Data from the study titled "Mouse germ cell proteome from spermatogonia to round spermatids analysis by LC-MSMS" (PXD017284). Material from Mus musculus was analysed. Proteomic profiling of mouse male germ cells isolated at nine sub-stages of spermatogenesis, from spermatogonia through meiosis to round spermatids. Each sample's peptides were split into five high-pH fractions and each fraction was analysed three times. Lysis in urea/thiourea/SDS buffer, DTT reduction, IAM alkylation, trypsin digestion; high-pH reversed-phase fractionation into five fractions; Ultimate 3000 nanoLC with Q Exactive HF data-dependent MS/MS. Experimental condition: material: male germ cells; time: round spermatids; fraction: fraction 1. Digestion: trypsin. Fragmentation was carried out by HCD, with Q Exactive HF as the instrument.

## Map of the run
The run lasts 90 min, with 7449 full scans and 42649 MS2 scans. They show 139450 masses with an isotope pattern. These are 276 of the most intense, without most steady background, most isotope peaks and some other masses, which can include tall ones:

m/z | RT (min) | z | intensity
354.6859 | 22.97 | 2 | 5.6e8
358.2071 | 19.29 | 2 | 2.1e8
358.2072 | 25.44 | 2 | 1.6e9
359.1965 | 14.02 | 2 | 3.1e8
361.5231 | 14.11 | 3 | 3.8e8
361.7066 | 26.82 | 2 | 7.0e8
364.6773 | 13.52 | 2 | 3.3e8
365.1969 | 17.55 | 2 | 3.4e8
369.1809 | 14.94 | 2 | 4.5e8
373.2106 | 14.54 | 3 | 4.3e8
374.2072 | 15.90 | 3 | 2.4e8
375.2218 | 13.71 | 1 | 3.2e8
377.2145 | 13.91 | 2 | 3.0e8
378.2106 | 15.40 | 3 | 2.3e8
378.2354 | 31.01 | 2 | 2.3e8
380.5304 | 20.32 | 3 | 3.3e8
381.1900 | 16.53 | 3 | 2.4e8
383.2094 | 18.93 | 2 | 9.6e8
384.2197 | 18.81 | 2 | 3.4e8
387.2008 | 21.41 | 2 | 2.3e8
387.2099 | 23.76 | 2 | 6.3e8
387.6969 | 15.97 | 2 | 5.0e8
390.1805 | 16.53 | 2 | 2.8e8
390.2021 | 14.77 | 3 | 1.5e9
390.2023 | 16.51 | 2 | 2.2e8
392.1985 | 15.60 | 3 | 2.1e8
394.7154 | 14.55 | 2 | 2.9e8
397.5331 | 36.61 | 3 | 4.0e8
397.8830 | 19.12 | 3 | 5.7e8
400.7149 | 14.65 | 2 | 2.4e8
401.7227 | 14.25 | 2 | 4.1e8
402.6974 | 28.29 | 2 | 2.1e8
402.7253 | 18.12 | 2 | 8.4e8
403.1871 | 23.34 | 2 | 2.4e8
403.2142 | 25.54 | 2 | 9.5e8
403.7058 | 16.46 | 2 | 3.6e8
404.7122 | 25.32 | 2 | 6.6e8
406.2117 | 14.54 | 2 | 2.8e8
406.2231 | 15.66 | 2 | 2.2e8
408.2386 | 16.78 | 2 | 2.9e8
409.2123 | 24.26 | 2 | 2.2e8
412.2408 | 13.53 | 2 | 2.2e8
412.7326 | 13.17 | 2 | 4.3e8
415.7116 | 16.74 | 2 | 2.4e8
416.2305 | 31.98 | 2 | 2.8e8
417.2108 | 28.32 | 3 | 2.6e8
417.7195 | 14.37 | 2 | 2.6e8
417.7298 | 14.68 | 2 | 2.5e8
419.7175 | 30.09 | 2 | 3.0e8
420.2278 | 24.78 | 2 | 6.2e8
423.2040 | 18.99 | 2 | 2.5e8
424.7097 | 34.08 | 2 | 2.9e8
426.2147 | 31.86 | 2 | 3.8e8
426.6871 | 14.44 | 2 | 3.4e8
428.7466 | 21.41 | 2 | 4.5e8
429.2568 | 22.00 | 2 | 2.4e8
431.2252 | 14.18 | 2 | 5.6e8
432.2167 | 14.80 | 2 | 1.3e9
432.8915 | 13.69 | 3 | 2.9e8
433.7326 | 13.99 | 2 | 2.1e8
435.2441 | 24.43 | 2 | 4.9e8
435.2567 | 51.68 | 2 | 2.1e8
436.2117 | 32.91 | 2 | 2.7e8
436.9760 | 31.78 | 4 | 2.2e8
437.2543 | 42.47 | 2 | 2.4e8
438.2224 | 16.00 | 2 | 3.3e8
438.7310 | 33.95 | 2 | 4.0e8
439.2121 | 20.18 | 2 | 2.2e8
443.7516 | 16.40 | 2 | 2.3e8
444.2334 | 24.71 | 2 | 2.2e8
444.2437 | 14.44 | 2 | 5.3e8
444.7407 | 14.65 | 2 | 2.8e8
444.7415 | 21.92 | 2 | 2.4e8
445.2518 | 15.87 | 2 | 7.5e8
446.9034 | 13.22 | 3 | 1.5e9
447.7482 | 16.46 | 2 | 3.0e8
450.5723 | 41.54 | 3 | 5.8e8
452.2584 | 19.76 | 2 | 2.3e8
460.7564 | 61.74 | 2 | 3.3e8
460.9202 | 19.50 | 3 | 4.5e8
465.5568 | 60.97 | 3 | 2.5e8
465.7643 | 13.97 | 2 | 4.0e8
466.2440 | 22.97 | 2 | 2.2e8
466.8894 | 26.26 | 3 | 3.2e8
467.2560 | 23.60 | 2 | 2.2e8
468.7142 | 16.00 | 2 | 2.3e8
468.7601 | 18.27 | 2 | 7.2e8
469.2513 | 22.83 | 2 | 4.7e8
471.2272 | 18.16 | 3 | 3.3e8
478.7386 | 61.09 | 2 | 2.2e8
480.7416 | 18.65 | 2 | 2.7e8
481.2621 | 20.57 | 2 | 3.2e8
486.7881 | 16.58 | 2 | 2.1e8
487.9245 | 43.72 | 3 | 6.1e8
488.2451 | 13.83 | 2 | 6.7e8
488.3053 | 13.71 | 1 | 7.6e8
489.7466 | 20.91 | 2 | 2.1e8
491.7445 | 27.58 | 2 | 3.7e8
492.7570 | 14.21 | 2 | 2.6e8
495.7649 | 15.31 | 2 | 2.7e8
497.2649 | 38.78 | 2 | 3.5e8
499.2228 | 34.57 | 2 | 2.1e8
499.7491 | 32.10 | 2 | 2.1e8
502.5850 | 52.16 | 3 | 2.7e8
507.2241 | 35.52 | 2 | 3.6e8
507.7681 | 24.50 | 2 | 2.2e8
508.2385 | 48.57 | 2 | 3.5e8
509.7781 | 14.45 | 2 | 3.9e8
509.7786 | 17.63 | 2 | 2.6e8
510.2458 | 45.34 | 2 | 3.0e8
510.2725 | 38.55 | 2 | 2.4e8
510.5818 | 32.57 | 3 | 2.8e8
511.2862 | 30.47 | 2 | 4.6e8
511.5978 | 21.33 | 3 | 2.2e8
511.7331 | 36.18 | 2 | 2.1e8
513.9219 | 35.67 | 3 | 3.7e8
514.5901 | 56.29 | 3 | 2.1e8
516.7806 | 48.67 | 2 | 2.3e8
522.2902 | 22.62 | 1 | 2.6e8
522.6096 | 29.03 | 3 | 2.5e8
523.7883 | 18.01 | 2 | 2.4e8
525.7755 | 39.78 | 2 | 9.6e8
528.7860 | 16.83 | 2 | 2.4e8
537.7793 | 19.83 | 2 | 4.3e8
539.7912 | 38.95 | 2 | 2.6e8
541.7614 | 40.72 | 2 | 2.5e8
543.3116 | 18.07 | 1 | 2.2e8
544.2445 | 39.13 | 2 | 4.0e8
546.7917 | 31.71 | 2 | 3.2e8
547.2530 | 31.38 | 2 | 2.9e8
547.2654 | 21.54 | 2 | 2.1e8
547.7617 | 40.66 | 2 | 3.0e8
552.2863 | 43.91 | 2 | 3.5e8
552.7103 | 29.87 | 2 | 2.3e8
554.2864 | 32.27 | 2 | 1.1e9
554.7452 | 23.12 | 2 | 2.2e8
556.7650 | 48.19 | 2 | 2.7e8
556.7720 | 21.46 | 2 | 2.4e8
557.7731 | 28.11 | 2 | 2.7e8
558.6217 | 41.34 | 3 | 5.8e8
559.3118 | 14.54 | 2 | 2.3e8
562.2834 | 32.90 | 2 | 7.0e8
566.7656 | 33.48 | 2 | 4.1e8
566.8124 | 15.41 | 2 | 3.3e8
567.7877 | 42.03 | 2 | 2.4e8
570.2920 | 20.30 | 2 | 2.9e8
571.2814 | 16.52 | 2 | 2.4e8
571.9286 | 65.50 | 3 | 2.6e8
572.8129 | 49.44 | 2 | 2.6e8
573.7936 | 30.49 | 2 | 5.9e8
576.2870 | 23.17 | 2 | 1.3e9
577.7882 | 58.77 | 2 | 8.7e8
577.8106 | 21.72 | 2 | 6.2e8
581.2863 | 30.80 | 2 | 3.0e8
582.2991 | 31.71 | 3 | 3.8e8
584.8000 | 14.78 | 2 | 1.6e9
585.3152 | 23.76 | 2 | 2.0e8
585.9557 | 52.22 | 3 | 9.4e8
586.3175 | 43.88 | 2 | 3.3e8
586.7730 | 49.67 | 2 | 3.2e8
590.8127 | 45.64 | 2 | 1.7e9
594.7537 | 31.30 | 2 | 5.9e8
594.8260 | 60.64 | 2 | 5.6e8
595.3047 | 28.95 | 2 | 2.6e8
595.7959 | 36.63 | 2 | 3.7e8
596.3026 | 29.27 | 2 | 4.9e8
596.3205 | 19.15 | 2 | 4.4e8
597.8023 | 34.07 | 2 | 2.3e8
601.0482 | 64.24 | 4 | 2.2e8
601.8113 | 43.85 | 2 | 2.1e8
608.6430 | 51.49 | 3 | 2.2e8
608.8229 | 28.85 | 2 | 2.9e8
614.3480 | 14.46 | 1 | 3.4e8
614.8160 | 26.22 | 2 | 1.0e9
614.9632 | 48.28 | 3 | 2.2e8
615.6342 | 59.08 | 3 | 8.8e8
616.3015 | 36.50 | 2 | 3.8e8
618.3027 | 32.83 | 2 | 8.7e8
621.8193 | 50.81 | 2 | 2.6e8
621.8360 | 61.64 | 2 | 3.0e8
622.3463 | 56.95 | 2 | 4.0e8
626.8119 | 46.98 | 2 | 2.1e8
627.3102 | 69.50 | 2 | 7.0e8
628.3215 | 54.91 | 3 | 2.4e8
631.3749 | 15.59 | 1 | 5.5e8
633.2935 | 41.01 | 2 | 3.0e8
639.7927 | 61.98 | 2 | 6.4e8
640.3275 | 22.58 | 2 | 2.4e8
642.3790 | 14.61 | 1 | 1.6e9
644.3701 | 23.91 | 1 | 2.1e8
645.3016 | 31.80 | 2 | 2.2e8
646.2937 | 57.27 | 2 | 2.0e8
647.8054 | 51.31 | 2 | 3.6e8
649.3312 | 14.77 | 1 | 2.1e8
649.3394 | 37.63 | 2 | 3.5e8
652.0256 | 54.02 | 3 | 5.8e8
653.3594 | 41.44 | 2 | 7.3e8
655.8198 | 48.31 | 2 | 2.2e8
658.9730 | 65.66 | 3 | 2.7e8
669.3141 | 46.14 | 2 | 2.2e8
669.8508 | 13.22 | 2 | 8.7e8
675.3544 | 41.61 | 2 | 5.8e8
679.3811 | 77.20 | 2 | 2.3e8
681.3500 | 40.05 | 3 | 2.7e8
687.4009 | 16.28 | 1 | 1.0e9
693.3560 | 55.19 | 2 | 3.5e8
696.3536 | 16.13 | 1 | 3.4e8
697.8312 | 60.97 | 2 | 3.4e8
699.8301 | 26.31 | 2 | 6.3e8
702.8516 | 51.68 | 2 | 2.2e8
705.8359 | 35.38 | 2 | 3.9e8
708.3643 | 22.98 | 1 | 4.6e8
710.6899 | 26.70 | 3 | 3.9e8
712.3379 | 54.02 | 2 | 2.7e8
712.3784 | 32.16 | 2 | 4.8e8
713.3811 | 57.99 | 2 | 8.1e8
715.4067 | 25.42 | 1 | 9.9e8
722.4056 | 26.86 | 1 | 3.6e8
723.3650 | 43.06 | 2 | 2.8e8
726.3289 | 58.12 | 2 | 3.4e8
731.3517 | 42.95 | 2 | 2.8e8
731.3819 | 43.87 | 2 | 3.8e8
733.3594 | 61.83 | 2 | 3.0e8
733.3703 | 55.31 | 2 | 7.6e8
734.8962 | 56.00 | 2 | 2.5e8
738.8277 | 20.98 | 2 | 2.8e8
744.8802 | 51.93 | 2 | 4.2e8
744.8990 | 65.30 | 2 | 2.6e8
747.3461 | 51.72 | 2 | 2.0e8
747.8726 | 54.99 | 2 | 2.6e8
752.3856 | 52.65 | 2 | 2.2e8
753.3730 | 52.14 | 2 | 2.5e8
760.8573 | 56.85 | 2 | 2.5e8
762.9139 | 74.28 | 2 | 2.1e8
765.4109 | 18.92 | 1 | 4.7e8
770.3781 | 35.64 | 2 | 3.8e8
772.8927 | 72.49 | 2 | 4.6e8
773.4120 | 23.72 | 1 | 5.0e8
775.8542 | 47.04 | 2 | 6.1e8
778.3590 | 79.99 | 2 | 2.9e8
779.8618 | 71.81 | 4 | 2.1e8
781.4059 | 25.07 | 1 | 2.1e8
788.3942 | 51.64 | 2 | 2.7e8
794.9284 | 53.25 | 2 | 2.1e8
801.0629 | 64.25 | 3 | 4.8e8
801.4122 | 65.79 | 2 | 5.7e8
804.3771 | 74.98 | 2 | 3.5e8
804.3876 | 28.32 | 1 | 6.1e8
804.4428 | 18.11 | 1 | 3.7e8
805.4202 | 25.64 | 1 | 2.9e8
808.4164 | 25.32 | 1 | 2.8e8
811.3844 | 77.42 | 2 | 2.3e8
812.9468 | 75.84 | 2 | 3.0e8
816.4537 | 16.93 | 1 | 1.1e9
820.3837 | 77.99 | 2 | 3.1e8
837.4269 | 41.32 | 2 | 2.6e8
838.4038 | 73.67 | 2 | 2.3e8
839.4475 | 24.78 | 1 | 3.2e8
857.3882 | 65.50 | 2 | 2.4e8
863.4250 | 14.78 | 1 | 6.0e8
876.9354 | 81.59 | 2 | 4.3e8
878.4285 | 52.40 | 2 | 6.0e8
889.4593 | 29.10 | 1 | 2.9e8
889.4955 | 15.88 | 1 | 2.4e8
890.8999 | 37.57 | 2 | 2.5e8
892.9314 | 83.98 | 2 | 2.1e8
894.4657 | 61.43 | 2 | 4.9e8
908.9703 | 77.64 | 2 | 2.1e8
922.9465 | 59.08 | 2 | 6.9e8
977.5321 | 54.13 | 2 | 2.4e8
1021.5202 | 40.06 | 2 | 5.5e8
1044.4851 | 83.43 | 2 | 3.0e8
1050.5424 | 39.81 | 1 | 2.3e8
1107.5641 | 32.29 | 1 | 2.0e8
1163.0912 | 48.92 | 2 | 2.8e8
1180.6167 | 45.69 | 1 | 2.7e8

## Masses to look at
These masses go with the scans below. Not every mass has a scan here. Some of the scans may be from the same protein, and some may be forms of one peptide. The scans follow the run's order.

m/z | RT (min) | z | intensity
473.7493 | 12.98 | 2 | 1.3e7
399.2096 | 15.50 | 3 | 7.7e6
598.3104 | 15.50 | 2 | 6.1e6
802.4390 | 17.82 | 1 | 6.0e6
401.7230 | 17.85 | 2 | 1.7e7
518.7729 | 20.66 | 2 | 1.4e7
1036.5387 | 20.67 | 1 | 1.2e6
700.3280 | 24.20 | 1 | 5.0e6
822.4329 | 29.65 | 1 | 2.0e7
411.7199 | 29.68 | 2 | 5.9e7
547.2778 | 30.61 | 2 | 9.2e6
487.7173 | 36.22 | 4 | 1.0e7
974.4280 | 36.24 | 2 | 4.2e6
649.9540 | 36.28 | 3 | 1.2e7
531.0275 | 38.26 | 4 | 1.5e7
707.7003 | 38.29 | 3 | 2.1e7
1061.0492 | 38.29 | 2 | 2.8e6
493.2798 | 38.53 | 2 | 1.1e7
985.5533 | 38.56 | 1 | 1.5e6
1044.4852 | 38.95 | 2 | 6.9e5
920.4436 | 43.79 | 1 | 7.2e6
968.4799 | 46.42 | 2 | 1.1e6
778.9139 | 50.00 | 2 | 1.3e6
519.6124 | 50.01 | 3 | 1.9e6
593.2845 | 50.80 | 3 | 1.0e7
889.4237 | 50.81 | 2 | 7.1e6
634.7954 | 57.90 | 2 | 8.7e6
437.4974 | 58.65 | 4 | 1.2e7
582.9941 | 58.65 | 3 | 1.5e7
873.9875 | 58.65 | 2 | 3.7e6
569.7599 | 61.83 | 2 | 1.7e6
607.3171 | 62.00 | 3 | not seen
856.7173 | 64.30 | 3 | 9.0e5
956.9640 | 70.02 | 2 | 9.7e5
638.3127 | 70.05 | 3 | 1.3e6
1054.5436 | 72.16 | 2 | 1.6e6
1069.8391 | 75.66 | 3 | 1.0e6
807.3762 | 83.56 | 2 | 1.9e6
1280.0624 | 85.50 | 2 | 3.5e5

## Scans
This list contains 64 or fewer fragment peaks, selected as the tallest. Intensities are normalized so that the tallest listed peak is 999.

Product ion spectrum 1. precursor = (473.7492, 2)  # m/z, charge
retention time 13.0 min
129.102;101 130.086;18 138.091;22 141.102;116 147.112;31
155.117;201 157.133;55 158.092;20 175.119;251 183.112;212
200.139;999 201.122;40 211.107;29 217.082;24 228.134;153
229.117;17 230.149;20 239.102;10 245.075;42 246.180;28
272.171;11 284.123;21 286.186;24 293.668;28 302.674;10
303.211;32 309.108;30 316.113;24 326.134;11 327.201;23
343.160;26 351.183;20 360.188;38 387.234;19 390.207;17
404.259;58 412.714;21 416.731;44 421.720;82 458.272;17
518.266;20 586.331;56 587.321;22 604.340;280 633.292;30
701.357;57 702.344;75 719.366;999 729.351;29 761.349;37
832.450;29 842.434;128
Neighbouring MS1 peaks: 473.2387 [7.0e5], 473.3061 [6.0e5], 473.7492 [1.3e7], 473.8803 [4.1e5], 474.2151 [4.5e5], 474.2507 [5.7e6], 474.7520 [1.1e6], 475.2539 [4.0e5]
Assigned peaks:
175.119: y1 +R
303.211: y2 +K
404.259: y3 +T
604.340: y5 +EA
302.674: y5^2
719.366: y6 +D
360.188: y6^2
832.450: y7 +I
416.731: y7^2
228.134: b2 +NI
343.160: b3 +D
158.092: y1-17
286.186: y2-17
387.234: y3-17
458.272: y4-17
586.331: y5-18
293.668: y5-18^2
701.357: y6-18
702.344: y6-17
351.183: y6-18^2
211.107: b2-17
326.134: b3-17
200.139: a2
201.122: int(ID-28)
217.082: int(DE-28)
229.117: int(ID)
230.149: int(TK)
245.075: int(DE)
316.113: int(DEA)
Rank 1: NIDEATKR
Confidence: firm
Protein: Glycylpeptide N-tetradecanoyltransferase 2 (Nmt2, O70311)

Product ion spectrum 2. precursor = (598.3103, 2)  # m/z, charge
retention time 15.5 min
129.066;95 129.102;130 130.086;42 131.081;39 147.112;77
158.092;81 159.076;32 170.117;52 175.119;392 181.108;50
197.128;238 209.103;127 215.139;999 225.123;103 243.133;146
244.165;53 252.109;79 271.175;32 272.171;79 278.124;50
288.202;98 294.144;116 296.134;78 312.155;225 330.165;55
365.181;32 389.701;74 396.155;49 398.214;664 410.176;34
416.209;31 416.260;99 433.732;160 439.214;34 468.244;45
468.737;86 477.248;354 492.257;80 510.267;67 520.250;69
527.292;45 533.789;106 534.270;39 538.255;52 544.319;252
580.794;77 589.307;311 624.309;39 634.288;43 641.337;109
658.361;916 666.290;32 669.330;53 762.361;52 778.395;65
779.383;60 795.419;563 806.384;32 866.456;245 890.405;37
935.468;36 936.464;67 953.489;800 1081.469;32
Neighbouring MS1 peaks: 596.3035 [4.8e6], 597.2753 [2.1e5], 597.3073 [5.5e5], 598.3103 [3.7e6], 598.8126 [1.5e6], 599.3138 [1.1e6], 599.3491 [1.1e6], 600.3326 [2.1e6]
Assigned peaks:
175.119: y1 +R
288.202: y2 +L
416.260: y3 +Q
544.319: y4 +Q
658.361: y5 +N
795.419: y6 +H
398.214: y6^2
866.456: y7 +A
433.732: y7^2
953.489: y8 +S
477.248: y8^2
533.789: y9^2 +I
243.133: b2 +EI
330.165: b3 +S
538.255: b5 +AH
158.092: y1-17
271.175: y2-17
527.292: y4-17
641.337: y5-17
778.395: y6-17
389.701: y6-17^2
936.464: y8-17
468.244: y8-18^2
468.737: y8-17^2
225.123: b2-18
312.155: b3-18
520.250: b5-18
634.288: b6-18
890.405: b8-18
215.139: a2
510.267: a5
589.307: precursor-18^2
131.081: int(SA-28)
159.076: int(SA)
181.108: int(AH-28)
209.103: int(AH)
252.109: int(HN)
278.124: int(SAH-18)
296.134: int(SAH)
410.176: int(SAHN)
Rank 1: EISAHNQQLR
Confidence: firm
Protein: Histone-lysine N-methyltransferase, H3 lysine-79 specific (Dot1l, H9LAN6)

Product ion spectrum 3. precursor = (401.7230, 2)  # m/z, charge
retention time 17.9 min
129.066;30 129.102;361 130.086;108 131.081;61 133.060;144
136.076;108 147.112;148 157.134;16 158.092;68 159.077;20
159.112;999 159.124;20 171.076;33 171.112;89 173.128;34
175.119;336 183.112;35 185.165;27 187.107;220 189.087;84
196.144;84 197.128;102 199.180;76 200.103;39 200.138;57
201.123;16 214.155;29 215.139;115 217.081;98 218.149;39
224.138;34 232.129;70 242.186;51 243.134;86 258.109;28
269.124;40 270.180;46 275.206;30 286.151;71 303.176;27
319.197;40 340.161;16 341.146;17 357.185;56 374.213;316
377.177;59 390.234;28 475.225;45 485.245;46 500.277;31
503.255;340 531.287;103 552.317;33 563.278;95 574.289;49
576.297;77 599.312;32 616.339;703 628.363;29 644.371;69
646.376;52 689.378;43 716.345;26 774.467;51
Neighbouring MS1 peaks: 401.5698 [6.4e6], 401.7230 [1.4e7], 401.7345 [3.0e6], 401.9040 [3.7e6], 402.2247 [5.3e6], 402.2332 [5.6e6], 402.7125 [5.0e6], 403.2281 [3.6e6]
Assigned peaks:
175.119: y1 +R
303.176: y2 +Q
374.213: y3 +A
503.255: y4 +E
616.339: y5 +L
187.107: b2 +SV
158.092: y1-17
286.151: y2-17
357.185: y3-17
485.245: y4-18
599.312: y5-17
159.112: a2
200.103: int(AQ)
215.139: int(LE-28)
243.134: int(LE)
Rank 1: SVLEAQR
Confidence: good

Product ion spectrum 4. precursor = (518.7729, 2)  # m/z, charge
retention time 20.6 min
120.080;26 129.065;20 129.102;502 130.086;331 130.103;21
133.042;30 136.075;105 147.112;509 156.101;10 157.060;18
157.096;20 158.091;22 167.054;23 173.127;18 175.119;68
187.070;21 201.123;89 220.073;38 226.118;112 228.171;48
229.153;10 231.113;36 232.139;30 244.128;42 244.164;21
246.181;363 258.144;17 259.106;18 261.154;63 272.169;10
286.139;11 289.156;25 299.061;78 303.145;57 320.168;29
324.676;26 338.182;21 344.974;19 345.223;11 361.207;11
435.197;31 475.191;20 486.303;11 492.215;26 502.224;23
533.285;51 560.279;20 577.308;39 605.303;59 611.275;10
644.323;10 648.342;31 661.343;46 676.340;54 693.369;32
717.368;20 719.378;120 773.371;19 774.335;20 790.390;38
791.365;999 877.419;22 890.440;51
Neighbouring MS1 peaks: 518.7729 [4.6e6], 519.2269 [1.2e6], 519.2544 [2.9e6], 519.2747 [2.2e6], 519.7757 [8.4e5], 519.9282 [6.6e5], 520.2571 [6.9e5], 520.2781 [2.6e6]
Assigned peaks:
147.112: y1 +K
246.181: y2 +V
361.207: y3 +D
320.168: b2 +YR
435.197: b3 +D
492.215: b4 +G
605.303: b5 +I
676.340: b6 +A
791.365: b7 +D
890.440: b8 +V
129.102: y1-18
130.086: y1-17
228.171: y2-18
229.153: y2-17
303.145: b2-17
475.191: b4-17
774.335: b7-17
577.308: a5
648.342: a6
187.070: int(AD)
286.139: int(DGI)
136.075: imm. Y
Rank 1: YRDGIADVK
Confidence: firm
Protein: Protein SGT1 homolog (Sugt1, Q9CX34)

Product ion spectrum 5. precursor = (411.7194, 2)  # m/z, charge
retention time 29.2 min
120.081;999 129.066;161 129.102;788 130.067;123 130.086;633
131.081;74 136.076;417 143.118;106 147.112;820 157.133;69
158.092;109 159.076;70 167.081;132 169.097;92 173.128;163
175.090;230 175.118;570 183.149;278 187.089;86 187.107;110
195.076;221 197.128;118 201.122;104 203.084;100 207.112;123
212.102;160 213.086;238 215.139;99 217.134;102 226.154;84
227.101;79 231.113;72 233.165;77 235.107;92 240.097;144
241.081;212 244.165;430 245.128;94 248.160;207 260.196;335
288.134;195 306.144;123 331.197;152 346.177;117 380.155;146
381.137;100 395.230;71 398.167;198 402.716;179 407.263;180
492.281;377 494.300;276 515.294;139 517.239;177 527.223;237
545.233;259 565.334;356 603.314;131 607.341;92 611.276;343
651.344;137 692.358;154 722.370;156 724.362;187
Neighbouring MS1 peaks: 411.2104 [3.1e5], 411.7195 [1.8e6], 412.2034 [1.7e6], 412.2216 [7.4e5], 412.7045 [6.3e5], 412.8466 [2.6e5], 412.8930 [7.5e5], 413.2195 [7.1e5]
Assigned peaks:
147.112: y1 +K
260.196: y2 +L
407.263: y3 +F
494.300: y4 +S
565.334: y5 +A
129.102: y1-18
130.086: y1-17
240.097: b2-18
241.081: b2-17
398.167: b4-18
545.233: b5-18
402.716: precursor-18^2
288.134: int(ASF-18)
306.144: int(ASF)
120.081: imm. F
Rank 1: QEASFLK
Confidence: firm
Protein: Conserved oligomeric Golgi complex subunit 7 (Cog7, Q3UM29)

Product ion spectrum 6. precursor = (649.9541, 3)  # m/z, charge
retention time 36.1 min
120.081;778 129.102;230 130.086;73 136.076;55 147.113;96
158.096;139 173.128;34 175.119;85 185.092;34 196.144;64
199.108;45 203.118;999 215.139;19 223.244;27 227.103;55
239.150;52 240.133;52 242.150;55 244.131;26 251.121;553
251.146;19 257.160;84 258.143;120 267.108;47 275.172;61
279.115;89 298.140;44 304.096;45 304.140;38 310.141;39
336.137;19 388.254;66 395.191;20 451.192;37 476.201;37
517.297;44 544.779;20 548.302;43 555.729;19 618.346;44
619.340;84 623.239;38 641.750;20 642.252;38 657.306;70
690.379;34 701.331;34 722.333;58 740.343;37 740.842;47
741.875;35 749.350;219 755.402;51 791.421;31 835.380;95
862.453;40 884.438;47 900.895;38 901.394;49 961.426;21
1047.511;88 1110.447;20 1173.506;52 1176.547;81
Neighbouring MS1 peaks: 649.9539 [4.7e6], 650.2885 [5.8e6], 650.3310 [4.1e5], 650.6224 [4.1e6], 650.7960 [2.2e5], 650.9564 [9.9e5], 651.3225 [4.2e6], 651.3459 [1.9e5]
Assigned peaks:
147.113: y1 +K
275.172: y2 +Q
388.254: y3 +L
517.297: y4 +E
618.346: y5 +T
755.402: y6 +H
884.438: y7 +E
1047.511: y8 +Y
1176.547: y9 +E
657.306: y10^2 +H
749.350: y12^2 +PS
835.380: y14^2 +GD
900.895: y15^2 +M
279.115: b2 +FM
336.137: b3 +G
129.102: y1-18
130.086: y1-17
257.160: y2-18
258.143: y2-17
740.343: y12-18^2
740.842: y12-17^2
251.121: a2
185.092: int(PS)
242.150: int(LQ)
267.108: int(HE)
304.096: int(MGD)
451.192: int(PSHE)
120.081: imm. F
136.076: imm. Y
901.394: y15^2 M+1
Rank 1: FMGDPSHEYEHTELQK
Confidence: firm
Protein: Radial spoke head protein 9 homolog (Rsph9, Q9D9V4)

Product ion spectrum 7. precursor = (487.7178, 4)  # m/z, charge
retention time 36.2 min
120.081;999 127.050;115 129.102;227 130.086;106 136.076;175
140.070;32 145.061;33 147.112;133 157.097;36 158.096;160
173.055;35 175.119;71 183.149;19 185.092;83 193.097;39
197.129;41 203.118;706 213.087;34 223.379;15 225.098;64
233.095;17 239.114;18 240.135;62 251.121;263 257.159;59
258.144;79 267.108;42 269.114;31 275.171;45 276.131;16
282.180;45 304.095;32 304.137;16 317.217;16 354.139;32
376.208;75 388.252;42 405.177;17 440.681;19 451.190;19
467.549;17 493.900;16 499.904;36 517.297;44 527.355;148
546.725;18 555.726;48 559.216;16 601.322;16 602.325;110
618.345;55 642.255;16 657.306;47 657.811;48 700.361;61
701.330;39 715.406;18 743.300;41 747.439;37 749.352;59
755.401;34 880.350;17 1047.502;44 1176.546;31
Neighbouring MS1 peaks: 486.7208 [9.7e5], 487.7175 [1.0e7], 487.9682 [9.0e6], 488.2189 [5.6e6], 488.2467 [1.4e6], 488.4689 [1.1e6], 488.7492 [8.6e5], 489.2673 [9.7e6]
Same neutral mass as scan 6, in a different charge state and at about the same time. Shared peaks include that scan's y3, y4, y5, y6, y8, y9, y10^2 and y12^2.
Assigned peaks:
147.112: y1 +K
275.171: y2 +Q
388.252: y3 +L
517.297: y4 +E
618.345: y5 +T
755.401: y6 +H
1047.502: y8 +YE
1176.546: y9 +E
657.306: y10^2 +H
467.549: y11^3 +S
749.352: y12^2 +P
499.904: y12^3
129.102: y1-18
130.086: y1-17
257.159: y2-18
258.144: y2-17
601.322: y5-17
251.121: a2
145.061: int(GD-28)
157.097: int(PS-28)
173.055: int(GD)
185.092: int(PS)
213.087: int(DP)
225.098: int(SH)
239.114: int(HT)
267.108: int(HE)
304.095: int(MGD)
354.139: int(SHE)
451.190: int(PSHE)
559.216: int(HEYE)
743.300: int(PSHEYE)
120.081: imm. F
136.076: imm. Y
657.811: y10^2 M+1
Rank 1: FMGDPSHEYEHTELQK
Confidence: firm
Protein: Radial spoke head protein 9 homolog (Rsph9, Q9D9V4)

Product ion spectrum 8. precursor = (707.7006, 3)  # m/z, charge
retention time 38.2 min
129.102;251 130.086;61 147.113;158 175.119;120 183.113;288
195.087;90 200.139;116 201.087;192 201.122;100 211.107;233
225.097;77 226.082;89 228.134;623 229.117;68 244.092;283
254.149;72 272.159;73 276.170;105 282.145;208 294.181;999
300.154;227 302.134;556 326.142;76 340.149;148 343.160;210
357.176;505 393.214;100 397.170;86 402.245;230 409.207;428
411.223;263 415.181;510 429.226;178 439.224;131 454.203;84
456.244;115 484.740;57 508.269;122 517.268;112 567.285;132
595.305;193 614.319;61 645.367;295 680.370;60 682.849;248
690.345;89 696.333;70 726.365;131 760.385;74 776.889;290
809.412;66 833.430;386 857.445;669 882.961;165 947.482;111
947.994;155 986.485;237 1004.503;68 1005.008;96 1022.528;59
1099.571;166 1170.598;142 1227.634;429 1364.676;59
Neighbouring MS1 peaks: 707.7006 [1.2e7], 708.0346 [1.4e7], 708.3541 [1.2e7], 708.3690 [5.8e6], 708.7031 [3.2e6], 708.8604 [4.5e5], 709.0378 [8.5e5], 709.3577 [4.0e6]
Assigned peaks:
175.119: y1 +R
402.245: y3 +NI
517.268: y4 +D
645.367: y5 +K
760.385: y6 +D
857.445: y7 +P
429.226: y7^2
986.485: y8 +E
1099.571: y9 +I
1170.598: y10 +A
1227.634: y11 +G
614.319: y11^2
1364.676: y12 +H
682.849: y12^2
726.365: y13^2 +S
776.889: y14^2 +T
833.430: y15^2 +I
882.961: y16^2 +V
947.482: y17^2 +E
1004.503: y18^2 +N
228.134: b2 +LN
357.176: b3 +E
456.244: b4 +V
1022.528: b10
484.740: y8-18^2
211.107: b2-17
340.149: b3-17
200.139: a2
195.087: int(HG)
201.122: int(EV-28)
225.097: int(SH)
226.082: int(NE-18)
229.117: int(EV)
244.092: int(NE)
326.142: int(TSH)
343.160: int(NEV)
411.223: int(AIEP)
1005.008: y18^2 M+1
Rank 1: LNEVITSHGAIEPDKDNIR
Confidence: firm
Protein: Glycylpeptide N-tetradecanoyltransferase 2 (Nmt2, O70311)

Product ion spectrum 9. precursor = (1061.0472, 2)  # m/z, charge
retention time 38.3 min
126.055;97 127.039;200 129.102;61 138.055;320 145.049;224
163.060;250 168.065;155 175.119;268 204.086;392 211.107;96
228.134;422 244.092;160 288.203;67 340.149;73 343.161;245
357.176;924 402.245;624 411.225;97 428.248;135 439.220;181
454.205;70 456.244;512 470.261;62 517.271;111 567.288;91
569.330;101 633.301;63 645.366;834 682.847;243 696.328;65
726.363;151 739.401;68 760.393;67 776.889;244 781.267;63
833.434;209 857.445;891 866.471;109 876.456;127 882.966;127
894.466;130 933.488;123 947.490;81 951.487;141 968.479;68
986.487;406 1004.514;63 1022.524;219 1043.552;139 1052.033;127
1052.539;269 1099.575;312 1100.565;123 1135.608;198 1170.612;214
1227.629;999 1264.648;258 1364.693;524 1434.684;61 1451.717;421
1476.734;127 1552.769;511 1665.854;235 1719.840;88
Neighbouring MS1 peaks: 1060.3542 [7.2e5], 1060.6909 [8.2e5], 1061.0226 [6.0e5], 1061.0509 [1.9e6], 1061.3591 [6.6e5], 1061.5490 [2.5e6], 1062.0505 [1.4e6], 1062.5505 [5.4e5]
Same neutral mass as scan 8, in a different charge state and at about the same time. Recurring here: scan 8's y12, y12^2, y13^2, y14^2, y15^2, y16^2, y17^2 and y18^2.
Assigned peaks:
175.119: y1 +R
288.203: y2 +I
402.245: y3 +N
517.271: y4 +D
645.366: y5 +K
760.393: y6 +D
857.445: y7 +P
986.487: y8 +E
1099.575: y9 +I
1170.612: y10 +A
1227.629: y11 +G
1364.693: y12 +H
682.847: y12^2
1451.717: y13 +S
726.363: y13^2
1552.769: y14 +T
776.889: y14^2
1665.854: y15 +I
833.434: y15^2
882.966: y16^2 +V
947.490: y17^2 +E
1004.514: y18^2 +N
228.134: b2 +LN
357.176: b3 +E
456.244: b4 +V
569.330: b5 +I
894.466: b8 +TSH
951.487: b9 +G
1022.524: b10 +A
1135.608: b11 +I
1264.648: b12 +E
1476.734: b14 +PD
1719.840: b16 +KD
968.479: y8-18
1434.684: y13-17
211.107: b2-17
340.149: b3-17
439.220: b4-17
739.401: b7-18
876.456: b8-18
428.248: a4
866.471: a8
1052.539: precursor-17^2
244.092: int(NE)
343.161: int(NEV)
411.225: int(AIEP)
Rank 1: LNEVITSHGAIEPDKDNIR
Confidence: firm
Protein: Glycylpeptide N-tetradecanoyltransferase 2 (Nmt2, O70311)

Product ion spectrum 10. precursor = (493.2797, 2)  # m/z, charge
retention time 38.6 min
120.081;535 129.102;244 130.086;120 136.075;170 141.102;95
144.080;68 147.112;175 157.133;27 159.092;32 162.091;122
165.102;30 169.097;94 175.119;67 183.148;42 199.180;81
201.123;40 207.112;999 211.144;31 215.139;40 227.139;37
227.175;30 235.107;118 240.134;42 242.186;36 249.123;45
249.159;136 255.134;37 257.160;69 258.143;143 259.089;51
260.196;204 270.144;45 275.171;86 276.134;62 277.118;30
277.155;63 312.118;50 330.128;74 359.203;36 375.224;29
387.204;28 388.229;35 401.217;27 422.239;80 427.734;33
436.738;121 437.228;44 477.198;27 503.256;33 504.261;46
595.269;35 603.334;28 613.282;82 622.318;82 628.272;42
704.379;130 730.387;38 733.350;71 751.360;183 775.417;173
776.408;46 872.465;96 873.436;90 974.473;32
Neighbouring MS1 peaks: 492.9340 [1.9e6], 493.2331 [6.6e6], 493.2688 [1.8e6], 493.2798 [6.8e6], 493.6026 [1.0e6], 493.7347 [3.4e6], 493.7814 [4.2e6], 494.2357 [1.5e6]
Assigned peaks:
147.112: y1 +K
260.196: y2 +L
375.224: y3 +D
504.261: y4 +E
603.334: y5 +V
704.379: y6 +T
775.417: y7 +A
872.465: y8 +P
436.738: y8^2
211.144: b2 +IP
129.102: y1-18
130.086: y1-17
242.186: y2-18
427.734: y8-18^2
183.148: a2
270.144: int(PAT)
613.282: int(PATVED)
Rank 1: IPATVEDLK
Confidence: firm
Protein: Zinc finger MYM-type protein 2 (Zmym2, Q9CU65)

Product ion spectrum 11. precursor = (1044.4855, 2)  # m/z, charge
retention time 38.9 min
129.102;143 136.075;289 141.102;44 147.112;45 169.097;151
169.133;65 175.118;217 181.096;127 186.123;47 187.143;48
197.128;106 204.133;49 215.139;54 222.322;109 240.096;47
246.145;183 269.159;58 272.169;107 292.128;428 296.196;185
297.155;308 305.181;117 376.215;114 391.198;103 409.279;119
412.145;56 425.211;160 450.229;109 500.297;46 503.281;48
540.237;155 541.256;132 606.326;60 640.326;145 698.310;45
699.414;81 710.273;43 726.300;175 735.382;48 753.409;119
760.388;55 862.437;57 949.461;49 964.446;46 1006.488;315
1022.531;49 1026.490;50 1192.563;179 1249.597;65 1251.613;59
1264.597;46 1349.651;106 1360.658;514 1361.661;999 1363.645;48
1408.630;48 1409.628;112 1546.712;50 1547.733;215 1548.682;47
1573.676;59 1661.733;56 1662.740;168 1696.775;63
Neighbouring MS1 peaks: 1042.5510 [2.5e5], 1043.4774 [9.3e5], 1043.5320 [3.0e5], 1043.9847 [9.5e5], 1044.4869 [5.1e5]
Assigned peaks:
175.118: y1 +R
450.229: y4 +TSS
606.326: y6 +GV
862.437: y10
949.461: y11 +S
1006.488: y12 +G
1192.563: y13 +W
1360.658: y15 +PA
1546.712: y17 +GE
1661.733: y18 +D
169.097: b2 +PA
297.155: b3 +Q
425.211: b4 +Q
540.237: b5 +D
726.300: b7 +GE
1409.628: b15
141.102: a2
269.159: a3
698.310: a7
1361.661: y15 M+1
1662.740: y18 M+1
Rank 1: PAQQDGEPAWGSGAGAGVTSSR with an M+2 precursor
Confidence: good

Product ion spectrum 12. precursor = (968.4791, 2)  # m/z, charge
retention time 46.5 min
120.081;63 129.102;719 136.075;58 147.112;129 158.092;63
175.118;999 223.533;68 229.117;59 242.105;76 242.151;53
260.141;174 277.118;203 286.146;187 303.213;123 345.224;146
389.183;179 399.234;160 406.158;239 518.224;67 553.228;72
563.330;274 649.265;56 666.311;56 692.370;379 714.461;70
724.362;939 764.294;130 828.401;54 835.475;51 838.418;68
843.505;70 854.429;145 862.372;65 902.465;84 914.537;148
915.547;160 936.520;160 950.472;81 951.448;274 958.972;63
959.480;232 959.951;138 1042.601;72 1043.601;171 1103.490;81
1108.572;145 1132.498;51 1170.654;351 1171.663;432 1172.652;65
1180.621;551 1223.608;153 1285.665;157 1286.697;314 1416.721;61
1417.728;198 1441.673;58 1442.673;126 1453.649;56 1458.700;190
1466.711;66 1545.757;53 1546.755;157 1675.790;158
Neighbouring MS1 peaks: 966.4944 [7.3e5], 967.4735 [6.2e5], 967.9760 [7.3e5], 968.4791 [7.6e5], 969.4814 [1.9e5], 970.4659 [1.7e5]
Assigned peaks:
175.118: y1 +R
303.213: y2 +K
714.461: y6
843.505: y7 +E
914.537: y8 +A
1042.601: y9 +Q
1170.654: y11 +GA
1285.665: y12 +D
1416.721: y13 +M
1545.757: y14 +E
260.141: b2 +MK
389.183: b3 +E
518.224: b4 +E
649.265: b5 +M
764.294: b6 +D
158.092: y1-17
958.972: precursor-17^2
915.547: y8 M+1
959.480: precursor-17^2 M+1
1043.601: y9 M+1
1171.663: y11 M+1
1417.728: y13 M+1
1546.755: y14 M+1
Rank 1: MKEEMDGAQAELNALKR with an M+2 precursor
Confidence: firm
Protein: Tumor susceptibility gene 101 protein (Tsg101, Q61187)

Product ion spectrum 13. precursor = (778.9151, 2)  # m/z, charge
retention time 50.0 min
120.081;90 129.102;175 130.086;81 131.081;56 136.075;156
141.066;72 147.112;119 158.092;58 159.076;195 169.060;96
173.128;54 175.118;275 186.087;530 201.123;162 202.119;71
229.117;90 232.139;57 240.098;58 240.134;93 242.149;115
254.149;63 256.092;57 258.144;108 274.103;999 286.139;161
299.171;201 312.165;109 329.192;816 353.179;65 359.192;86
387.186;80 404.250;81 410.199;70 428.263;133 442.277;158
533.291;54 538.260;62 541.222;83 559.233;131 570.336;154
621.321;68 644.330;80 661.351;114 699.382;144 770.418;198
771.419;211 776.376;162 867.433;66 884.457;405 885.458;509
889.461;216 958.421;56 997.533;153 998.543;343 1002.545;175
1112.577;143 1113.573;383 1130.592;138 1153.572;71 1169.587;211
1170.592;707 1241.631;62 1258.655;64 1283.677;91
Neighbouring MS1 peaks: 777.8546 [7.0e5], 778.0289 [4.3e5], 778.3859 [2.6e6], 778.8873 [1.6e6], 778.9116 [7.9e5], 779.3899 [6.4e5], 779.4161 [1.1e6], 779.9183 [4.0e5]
Assigned peaks:
147.112: y1 +K
404.250: y3 +KE
533.291: y4 +E
661.351: y5 +Q
776.376: y6 +D
889.461: y7 +L
1002.545: y8 +L
1130.592: y9 +Q
1258.655: y10 +Q
186.087: b2 +AN
299.171: b3 +L
1153.572: b10
129.102: y1-18
130.086: y1-17
258.144: y2-18
1113.573: y9-17
1241.631: y10-17
621.321: y10-17^2
169.060: b2-17
410.199: b4-17
538.260: b5-17
158.092: a2
Rank 1: ANLQQLLDQEKEK
Confidence: firm
Protein: Histone-lysine N-methyltransferase, H3 lysine-79 specific (Dot1l, H9LAN6)
Likely also present: TGDLGDINAEQLPGR, 2+, precursor 778.39. Ions: b2 159.076, y1 175.118, y2 232.139, b3 274.103, y3 329.192, b4 387.186, y4 442.277, b6 559.233, y5 570.336, y7 770.418, y8 884.457, y9 997.533, y11 1169.587

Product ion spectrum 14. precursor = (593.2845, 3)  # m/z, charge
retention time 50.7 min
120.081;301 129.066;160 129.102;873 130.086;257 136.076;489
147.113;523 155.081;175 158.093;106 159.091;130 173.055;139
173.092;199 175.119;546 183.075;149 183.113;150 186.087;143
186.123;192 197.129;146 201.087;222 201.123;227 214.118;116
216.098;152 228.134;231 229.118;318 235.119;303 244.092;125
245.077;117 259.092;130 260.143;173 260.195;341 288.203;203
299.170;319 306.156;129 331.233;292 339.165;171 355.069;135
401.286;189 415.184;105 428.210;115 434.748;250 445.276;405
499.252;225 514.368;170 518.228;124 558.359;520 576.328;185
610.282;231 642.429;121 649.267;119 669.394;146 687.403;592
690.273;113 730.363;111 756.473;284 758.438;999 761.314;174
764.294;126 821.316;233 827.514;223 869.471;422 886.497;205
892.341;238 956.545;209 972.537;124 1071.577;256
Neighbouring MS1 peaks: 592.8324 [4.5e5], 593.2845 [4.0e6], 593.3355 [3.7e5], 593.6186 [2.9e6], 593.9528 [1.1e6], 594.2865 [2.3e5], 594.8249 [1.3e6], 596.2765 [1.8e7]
Assigned peaks:
147.113: y1 +K
260.195: y2 +L
331.233: y3 +A
445.276: y4 +N
558.359: y5 +L
687.403: y6 +E
758.438: y7 +A
886.497: y8 +Q
260.143: b2 +MK
518.228: b4 +EE
649.267: b5 +M
764.294: b6 +D
821.316: b7 +G
129.102: y1-18
130.086: y1-17
669.394: y6-18
869.471: y8-17
434.748: y8-18^2
244.092: int(DGA)
299.170: int(LNA)
Rank 1: MKEEMDGAQAELNALK
Confidence: firm
Protein: Tumor susceptibility gene 101 protein (Tsg101, Q61187)

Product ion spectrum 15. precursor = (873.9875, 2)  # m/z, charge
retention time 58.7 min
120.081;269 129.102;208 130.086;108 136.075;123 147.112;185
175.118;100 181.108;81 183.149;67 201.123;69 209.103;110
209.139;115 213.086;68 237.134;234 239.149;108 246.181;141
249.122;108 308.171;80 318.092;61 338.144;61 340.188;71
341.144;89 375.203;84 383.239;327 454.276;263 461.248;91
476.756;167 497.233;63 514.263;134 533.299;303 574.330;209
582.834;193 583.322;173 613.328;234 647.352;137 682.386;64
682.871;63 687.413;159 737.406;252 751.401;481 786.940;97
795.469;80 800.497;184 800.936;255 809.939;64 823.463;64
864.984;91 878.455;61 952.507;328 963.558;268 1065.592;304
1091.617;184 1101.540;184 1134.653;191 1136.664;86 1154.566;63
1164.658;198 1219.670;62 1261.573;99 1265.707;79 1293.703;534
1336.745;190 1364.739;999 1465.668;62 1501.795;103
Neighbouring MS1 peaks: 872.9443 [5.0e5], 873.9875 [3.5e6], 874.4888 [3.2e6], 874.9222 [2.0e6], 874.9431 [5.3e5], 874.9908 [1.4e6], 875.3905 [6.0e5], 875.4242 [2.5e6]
Assigned peaks:
147.112: y1 +K
246.181: y2 +V
383.239: y3 +H
454.276: y4 +A
583.322: y5 +E
682.386: y6 +V
795.469: y7 +L
1134.653: y10 +PLE
514.263: b4
613.328: b5 +V
823.463: b7 +PL
952.507: b8 +E
476.756: b8^2
1065.592: b9 +L
533.299: b9^2
1164.658: b10 +V
582.834: b10^2
1293.703: b11 +E
647.352: b11^2
1364.739: b12 +A
682.871: b12^2
1501.795: b13 +H
751.401: b13^2
800.936: b14^2 +V
129.102: y1-18
130.086: y1-17
239.149: b2-17
497.233: b4-17
1136.664: a10
1265.707: a11
1336.745: a12
864.984: precursor-18^2
181.108: int(AH-28)
209.103: int(AH)
209.139: int(HV-28)
237.134: int(HV)
308.171: int(AHV)
338.144: int(EAH)
340.188: int(PLE)
Rank 1: VREEVPLELVEAHVK
Confidence: firm
Protein: SWI/SNF complex subunit SMARCC1 (Smarcc1, P97496)
Likely also present: SDDPDQQYLILNTAR, 2+, precursor 874.92. Ions: y1 175.118, b3 318.092, y4 461.248, y5 574.330, y6 687.413, y7 800.497, y8 963.558, y9 1091.617, y10 1219.670

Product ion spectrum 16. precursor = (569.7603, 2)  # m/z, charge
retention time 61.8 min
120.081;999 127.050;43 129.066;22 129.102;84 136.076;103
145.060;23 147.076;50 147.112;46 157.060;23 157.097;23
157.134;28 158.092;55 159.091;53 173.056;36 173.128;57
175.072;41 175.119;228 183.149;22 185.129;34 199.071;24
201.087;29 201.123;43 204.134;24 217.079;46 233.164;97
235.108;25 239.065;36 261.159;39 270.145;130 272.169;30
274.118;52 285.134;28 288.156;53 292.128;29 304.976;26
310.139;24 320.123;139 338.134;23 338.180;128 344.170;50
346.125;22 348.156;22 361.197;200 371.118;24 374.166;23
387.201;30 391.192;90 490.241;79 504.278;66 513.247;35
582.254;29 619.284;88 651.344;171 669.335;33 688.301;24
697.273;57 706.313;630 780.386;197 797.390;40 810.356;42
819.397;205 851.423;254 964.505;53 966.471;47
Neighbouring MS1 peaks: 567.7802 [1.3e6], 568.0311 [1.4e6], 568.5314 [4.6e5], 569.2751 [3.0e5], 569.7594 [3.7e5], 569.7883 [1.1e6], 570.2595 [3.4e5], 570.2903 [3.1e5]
Assigned peaks:
175.119: y1 +R
361.197: y2 +W
490.241: y3 +E
619.284: y4 +E
706.313: y5 +S
819.397: y6 +L
966.471: y7 +F
173.056: b2 +GD
320.123: b3 +F
158.092: y1-17
344.170: y2-17
688.301: y5-18
145.060: a2
292.128: a3
173.128: int(LS-28)
201.123: int(LS)
233.164: int(FL-28)
261.159: int(FL)
346.125: int(SEE)
120.081: imm. F
159.091: imm. W
Rank 1: GDFLSEEWR
Confidence: firm
Protein: Histone-lysine N-methyltransferase, H3 lysine-79 specific (Dot1l, H9LAN6)

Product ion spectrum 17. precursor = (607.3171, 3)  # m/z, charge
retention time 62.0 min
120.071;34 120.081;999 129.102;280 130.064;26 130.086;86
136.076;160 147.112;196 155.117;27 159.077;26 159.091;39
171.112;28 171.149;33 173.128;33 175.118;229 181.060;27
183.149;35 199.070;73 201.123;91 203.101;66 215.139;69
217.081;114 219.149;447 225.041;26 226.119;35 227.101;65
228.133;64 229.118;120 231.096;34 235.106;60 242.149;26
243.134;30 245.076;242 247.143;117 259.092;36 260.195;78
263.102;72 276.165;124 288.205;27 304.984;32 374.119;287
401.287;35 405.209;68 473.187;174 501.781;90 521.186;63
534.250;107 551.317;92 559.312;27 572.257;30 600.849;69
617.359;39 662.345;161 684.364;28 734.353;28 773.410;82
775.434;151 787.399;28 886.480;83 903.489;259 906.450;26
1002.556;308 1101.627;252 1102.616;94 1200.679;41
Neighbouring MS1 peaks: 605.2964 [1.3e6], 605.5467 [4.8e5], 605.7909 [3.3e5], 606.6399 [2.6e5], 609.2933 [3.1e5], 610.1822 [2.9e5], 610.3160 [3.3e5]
Assigned peaks:
175.118: y1 +R
276.165: y2 +T
405.209: y3 +E
534.250: y4 +E
662.345: y5 +K
775.434: y6 +I
903.489: y7 +Q
1002.556: y8 +V
501.781: y8^2
1101.627: y9 +V
551.317: y9^2
1200.679: y10 +V
600.849: y10^2
787.399: y13^2 +DEE
247.143: b2 +VF
219.149: a2
201.123: int(EV-28)
203.101: int(ET-28)
217.081: int(DE-28)
228.133: int(VQ)
229.118: int(EV)
231.096: int(ET)
235.106: int(FD-28)
242.149: int(QI)
245.076: int(DE)
259.092: int(EE)
263.102: int(FD)
374.119: int(DEE)
473.187: int(DEEV)
521.186: int(FDEE)
120.081: imm. F
Rank 1: VFDEEVVVQIKEETR
Confidence: firm
Protein: Radial spoke head protein 9 homolog (Rsph9, Q9D9V4)

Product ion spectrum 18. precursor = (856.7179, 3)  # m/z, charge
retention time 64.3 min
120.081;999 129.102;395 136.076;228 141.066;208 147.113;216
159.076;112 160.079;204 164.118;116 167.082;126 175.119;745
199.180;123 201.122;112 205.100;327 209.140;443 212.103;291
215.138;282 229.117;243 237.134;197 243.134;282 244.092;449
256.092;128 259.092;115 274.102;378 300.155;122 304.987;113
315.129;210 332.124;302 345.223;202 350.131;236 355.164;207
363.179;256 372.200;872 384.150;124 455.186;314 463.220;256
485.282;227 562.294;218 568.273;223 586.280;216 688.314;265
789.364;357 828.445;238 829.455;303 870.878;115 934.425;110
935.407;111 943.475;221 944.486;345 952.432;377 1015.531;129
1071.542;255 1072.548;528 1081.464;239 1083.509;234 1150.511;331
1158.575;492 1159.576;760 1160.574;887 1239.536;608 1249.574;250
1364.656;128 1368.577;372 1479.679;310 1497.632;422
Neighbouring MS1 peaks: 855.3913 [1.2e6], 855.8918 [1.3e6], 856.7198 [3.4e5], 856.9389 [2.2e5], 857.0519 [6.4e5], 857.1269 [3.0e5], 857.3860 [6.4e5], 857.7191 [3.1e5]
Assigned peaks: none made
Rank 1: no peptide assigned

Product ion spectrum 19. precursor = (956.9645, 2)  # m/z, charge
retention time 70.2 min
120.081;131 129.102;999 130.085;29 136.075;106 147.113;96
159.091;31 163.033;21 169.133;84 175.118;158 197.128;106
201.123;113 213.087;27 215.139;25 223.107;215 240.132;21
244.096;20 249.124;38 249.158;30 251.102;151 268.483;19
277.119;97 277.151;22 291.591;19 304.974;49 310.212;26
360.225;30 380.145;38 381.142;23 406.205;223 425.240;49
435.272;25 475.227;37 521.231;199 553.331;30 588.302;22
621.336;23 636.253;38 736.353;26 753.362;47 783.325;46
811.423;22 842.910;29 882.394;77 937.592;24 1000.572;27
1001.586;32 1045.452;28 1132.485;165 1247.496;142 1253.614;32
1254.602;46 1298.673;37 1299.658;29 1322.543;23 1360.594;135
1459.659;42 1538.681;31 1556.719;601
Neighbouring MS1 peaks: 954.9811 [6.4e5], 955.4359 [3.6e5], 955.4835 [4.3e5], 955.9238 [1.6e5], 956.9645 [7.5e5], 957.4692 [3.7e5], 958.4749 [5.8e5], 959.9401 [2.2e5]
Assigned peaks:
175.118: y1 +R
406.205: y4 +GSS
521.231: y5 +D
636.253: y6 +N[Deamidated]
783.325: y7 +F
882.394: y8 +V
1045.452: y9 +Y
1132.485: y10 +S
1247.496: y11 +D
1360.594: y12 +L
1459.659: y13 +V
1556.719: y14 +P
842.910: y15^2 +K
553.331: b5
201.123: a2
169.133: int(PV-28)
197.128: int(PV)
223.107: int(SY-28)
251.102: int(SY)
310.212: int(PVL)
425.240: int(PVLD)
120.081: imm. F
136.075: imm. Y
Rank 1: DLKPVLDSYVFN[Deamidated]DGSSR
Confidence: firm
Protein: Tumor susceptibility gene 101 protein (Tsg101, Q61187)

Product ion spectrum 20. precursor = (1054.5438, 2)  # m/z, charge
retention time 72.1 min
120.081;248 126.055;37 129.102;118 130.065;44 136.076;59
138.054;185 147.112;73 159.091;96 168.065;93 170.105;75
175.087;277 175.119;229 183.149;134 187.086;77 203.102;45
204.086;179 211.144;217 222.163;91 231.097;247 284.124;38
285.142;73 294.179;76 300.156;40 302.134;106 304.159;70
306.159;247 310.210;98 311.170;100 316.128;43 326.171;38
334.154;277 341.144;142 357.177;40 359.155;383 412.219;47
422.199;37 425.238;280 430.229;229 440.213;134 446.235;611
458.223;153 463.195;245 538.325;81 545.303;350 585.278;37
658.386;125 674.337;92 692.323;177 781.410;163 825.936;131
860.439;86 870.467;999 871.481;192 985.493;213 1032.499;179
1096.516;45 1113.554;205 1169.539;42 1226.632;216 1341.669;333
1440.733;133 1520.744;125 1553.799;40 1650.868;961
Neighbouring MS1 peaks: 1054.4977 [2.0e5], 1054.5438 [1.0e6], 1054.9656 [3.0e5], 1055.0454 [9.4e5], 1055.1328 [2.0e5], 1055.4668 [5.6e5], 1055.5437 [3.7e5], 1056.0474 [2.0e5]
Assigned peaks:
175.119: y1 +R
446.235: y4 +PSS
545.303: y5 +V
870.467: y8 +PVE
985.493: y9 +D
1113.554: y10 +Q
1226.632: y11 +I
1341.669: y12 +D
1440.733: y13 +V
1553.799: y14 +L
1650.868: y15 +P
825.936: y15^2
231.097: b2 +TE
302.134: b3 +A
359.155: b4 +G
458.223: b5 +V
1096.516: y10-17
284.124: b3-18
341.144: b4-18
440.213: b5-18
203.102: a2
430.229: a5
183.149: int(PL-28)
211.144: int(PL)
310.210: int(VPL)
326.171: int(PVE)
357.177: int(DIQ)
425.238: int(PLVD)
538.325: int(PLVDI)
Rank 1: TEAGVPLVDIQDPVEVPSSR
Confidence: firm
Protein: Coiled-coil domain-containing protein 116 (Ccdc116, Q80X53)

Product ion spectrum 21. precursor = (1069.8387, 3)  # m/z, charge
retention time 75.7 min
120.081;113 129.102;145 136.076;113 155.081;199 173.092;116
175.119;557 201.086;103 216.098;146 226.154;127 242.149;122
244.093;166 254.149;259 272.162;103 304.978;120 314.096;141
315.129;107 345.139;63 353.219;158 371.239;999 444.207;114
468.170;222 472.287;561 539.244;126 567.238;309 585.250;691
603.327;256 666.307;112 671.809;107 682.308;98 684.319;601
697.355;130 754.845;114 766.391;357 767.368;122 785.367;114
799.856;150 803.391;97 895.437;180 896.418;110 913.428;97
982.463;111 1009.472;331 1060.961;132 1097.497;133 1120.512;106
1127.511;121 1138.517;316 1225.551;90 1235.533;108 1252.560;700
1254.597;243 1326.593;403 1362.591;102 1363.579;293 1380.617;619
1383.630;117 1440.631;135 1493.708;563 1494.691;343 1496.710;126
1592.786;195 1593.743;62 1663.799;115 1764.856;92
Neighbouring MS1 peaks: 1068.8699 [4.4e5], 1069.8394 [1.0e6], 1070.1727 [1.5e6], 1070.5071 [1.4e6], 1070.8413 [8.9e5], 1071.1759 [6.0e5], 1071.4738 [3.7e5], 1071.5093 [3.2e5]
Assigned peaks:
175.119: y1 +R
371.239: y3 +PV
472.287: y4 +T
603.327: y5 +M
766.391: y6 +Y
895.437: y7 +E
1009.472: y8 +N
1138.517: y9 +E
1252.560: y10 +N
1380.617: y11 +Q
1493.708: y12 +L
1663.799: y14 +AV
1764.856: y15 +T
585.250: b6
684.319: b7 +V
785.367: b8 +T
913.428: b9 +Q
1127.511: b11 +DV
1120.512: y9-18
1235.533: y10-17
314.096: b3-18
468.170: b5-18
567.238: b6-18
666.307: b7-18
155.081: int(PG)
173.092: int(TA)
216.098: int(NT)
242.149: int(LQ)
244.093: int(QD)
254.149: int(PGV)
272.162: int(TAV)
345.139: int(TQD)
353.219: int(PGVV)
444.207: int(VTQD)
136.076: imm. Y
Rank 1: ESDPGVVTQDVNTTTAVLQNENEYMTPVR
Confidence: firm
Protein: Non-SMC condensin I complex, subunit G (Ncapg, E9PWG6)

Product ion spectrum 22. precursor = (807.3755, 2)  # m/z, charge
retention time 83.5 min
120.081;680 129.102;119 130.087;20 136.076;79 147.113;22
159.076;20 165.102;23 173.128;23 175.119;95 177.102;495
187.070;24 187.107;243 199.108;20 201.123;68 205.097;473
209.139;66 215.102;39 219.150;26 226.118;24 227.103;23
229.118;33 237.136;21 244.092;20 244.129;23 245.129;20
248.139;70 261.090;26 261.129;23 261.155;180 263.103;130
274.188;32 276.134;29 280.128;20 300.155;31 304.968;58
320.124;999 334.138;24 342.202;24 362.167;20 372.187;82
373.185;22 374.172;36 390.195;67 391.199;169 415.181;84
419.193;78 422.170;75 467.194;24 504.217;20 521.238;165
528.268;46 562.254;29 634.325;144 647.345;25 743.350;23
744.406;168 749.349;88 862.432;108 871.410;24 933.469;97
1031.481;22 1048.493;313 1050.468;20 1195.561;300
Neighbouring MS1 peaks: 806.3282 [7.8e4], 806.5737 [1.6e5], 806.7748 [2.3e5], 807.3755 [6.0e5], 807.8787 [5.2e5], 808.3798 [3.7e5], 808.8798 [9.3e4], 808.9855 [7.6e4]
Assigned peaks:
147.113: y1 +K
261.155: y2 +N
390.195: y3 +E
521.238: y4 +M
634.325: y5 +L
749.349: y6 +D
862.432: y7 +L
933.469: y8 +A
1048.493: y9 +N[Deamidated]
1195.561: y10 +F
205.097: b2 +GF
320.124: b3 +D
419.193: b4 +V
129.102: y1-18
130.087: y1-17
244.129: y2-17
372.187: y3-18
504.217: y4-17
177.102: a2
391.199: a4
159.076: int(N[Deamidated]A-28)
187.070: int(N[Deamidated]A)
187.107: int(DV-28)
201.123: int(LD-28)
215.102: int(DV)
229.118: int(LD)
244.092: int(EN)
261.090: int(ME)
263.103: int(FD)
300.155: int(N[Deamidated]AL)
334.138: int(FN[Deamidated]A)
342.202: int(LDL)
374.172: int(LME)
415.181: int(N[Deamidated]ALD)
120.081: imm. F
Rank 1: GFDVFN[Deamidated]ALDLMENK
Confidence: firm
Protein: Glycylpeptide N-tetradecanoyltransferase 2 (Nmt2, O70311) (or a close relative)

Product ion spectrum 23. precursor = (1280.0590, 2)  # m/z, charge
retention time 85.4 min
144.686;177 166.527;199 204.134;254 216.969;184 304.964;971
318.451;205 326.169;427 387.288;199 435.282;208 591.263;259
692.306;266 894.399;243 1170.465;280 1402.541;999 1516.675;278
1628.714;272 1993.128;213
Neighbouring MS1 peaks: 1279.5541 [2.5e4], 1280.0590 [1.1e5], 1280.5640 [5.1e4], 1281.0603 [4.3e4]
Assigned peaks:
204.134: y2 +GK
591.263: y5 +EEE
692.306: y6 +T
1170.465: y10
1402.541: y12 +TM
1628.714: y14 +LL
326.169: int(DPL)
Rank 1: VSSDPLDSELLTMTDMMTEEEGK with an M+1 precursor
Confidence: good
Protein: Zinc finger MYM-type protein 2 (Zmym2, Q9CU65)

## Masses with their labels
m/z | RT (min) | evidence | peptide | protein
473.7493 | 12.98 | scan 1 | NIDEATKR | Nmt2
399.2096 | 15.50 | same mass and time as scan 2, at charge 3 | EISAHNQQLR | Dot1l
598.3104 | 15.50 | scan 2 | EISAHNQQLR | Dot1l
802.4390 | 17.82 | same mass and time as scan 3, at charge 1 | SVLEAQR | -
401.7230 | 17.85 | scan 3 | SVLEAQR | -
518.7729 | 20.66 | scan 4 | YRDGIADVK | Sugt1
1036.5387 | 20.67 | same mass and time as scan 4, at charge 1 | YRDGIADVK | Sugt1
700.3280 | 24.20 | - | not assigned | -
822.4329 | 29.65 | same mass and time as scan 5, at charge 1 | QEASFLK | Cog7
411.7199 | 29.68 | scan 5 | QEASFLK | Cog7
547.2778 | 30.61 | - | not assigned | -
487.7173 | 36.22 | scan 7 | FMGDPSHEYEHTELQK | Rsph9
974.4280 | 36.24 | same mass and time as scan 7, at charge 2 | FMGDPSHEYEHTELQK | Rsph9
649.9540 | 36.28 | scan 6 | FMGDPSHEYEHTELQK | Rsph9
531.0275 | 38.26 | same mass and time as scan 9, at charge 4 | LNEVITSHGAIEPDKDNIR | Nmt2
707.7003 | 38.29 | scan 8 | LNEVITSHGAIEPDKDNIR | Nmt2
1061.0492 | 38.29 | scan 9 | LNEVITSHGAIEPDKDNIR | Nmt2
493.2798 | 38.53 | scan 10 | IPATVEDLK | Zmym2
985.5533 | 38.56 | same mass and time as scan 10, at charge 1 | IPATVEDLK | Zmym2
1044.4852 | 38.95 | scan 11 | PAQQDGEPAWGSGAGAGVTSSR with an M+2 precursor | -
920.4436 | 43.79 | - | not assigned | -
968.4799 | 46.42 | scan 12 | MKEEMDGAQAELNALKR with an M+2 precursor | Tsg101
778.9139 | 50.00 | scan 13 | ANLQQLLDQEKEK | Dot1l
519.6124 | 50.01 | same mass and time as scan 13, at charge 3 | ANLQQLLDQEKEK | Dot1l
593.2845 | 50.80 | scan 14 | MKEEMDGAQAELNALK | Tsg101
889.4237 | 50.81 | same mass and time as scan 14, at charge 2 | MKEEMDGAQAELNALK | Tsg101
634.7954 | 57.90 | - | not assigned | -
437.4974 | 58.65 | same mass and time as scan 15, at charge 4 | VREEVPLELVEAHVK | Smarcc1
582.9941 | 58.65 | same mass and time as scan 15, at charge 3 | VREEVPLELVEAHVK | Smarcc1
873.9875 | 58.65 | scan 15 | VREEVPLELVEAHVK | Smarcc1
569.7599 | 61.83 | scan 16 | GDFLSEEWR | Dot1l
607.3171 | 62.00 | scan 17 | VFDEEVVVQIKEETR | Rsph9
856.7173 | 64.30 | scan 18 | not assigned | -
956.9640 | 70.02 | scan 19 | DLKPVLDSYVFN[Deamidated]DGSSR | Tsg101
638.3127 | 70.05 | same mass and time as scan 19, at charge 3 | DLKPVLDSYVFN[Deamidated]DGSSR | Tsg101
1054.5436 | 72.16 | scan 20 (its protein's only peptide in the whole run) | TEAGVPLVDIQDPVEVPSSR | Ccdc116 (rests on one peptide)
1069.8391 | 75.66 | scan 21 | ESDPGVVTQDVNTTTAVLQNENEYMTPVR | Ncapg
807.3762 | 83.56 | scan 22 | GFDVFN[Deamidated]ALDLMENK | Nmt2 (or a close relative)
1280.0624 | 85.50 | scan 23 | VSSDPLDSELLTMTDMMTEEEGK with an M+1 precursor | Zmym2

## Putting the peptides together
- Scans 1, 8, 9 and 22: 3 peptides of Glycylpeptide N-tetradecanoyltransferase 2 (Nmt2, O70311). These scans cover residues 141-148, 161-179 and 479-492 of its 529 residues. 1 of the peptides could also come from a close relative.
- Scans 2, 13 and 16: 3 peptides of Histone-lysine N-methyltransferase, H3 lysine-79 specific (Dot1l, H9LAN6). These scans cover residues 221-229, 507-519 and 568-577 of its 1736 residues.
- Scans 6, 7 and 17: 2 peptides of Radial spoke head protein 9 homolog (Rsph9, Q9D9V4). These scans cover residues 103-118 and 125-139 of its 276 residues.
- Scans 10 and 23: 2 peptides of Zinc finger MYM-type protein 2 (Zmym2, Q9CU65). These scans cover residues 929-937 and 940-962 of its 1376 residues.
- Scans 12, 14 and 19: 3 peptides of Tumor susceptibility gene 101 protein (Tsg101, Q61187). These scans cover residues 34-50 and 243-259 of its 391 residues.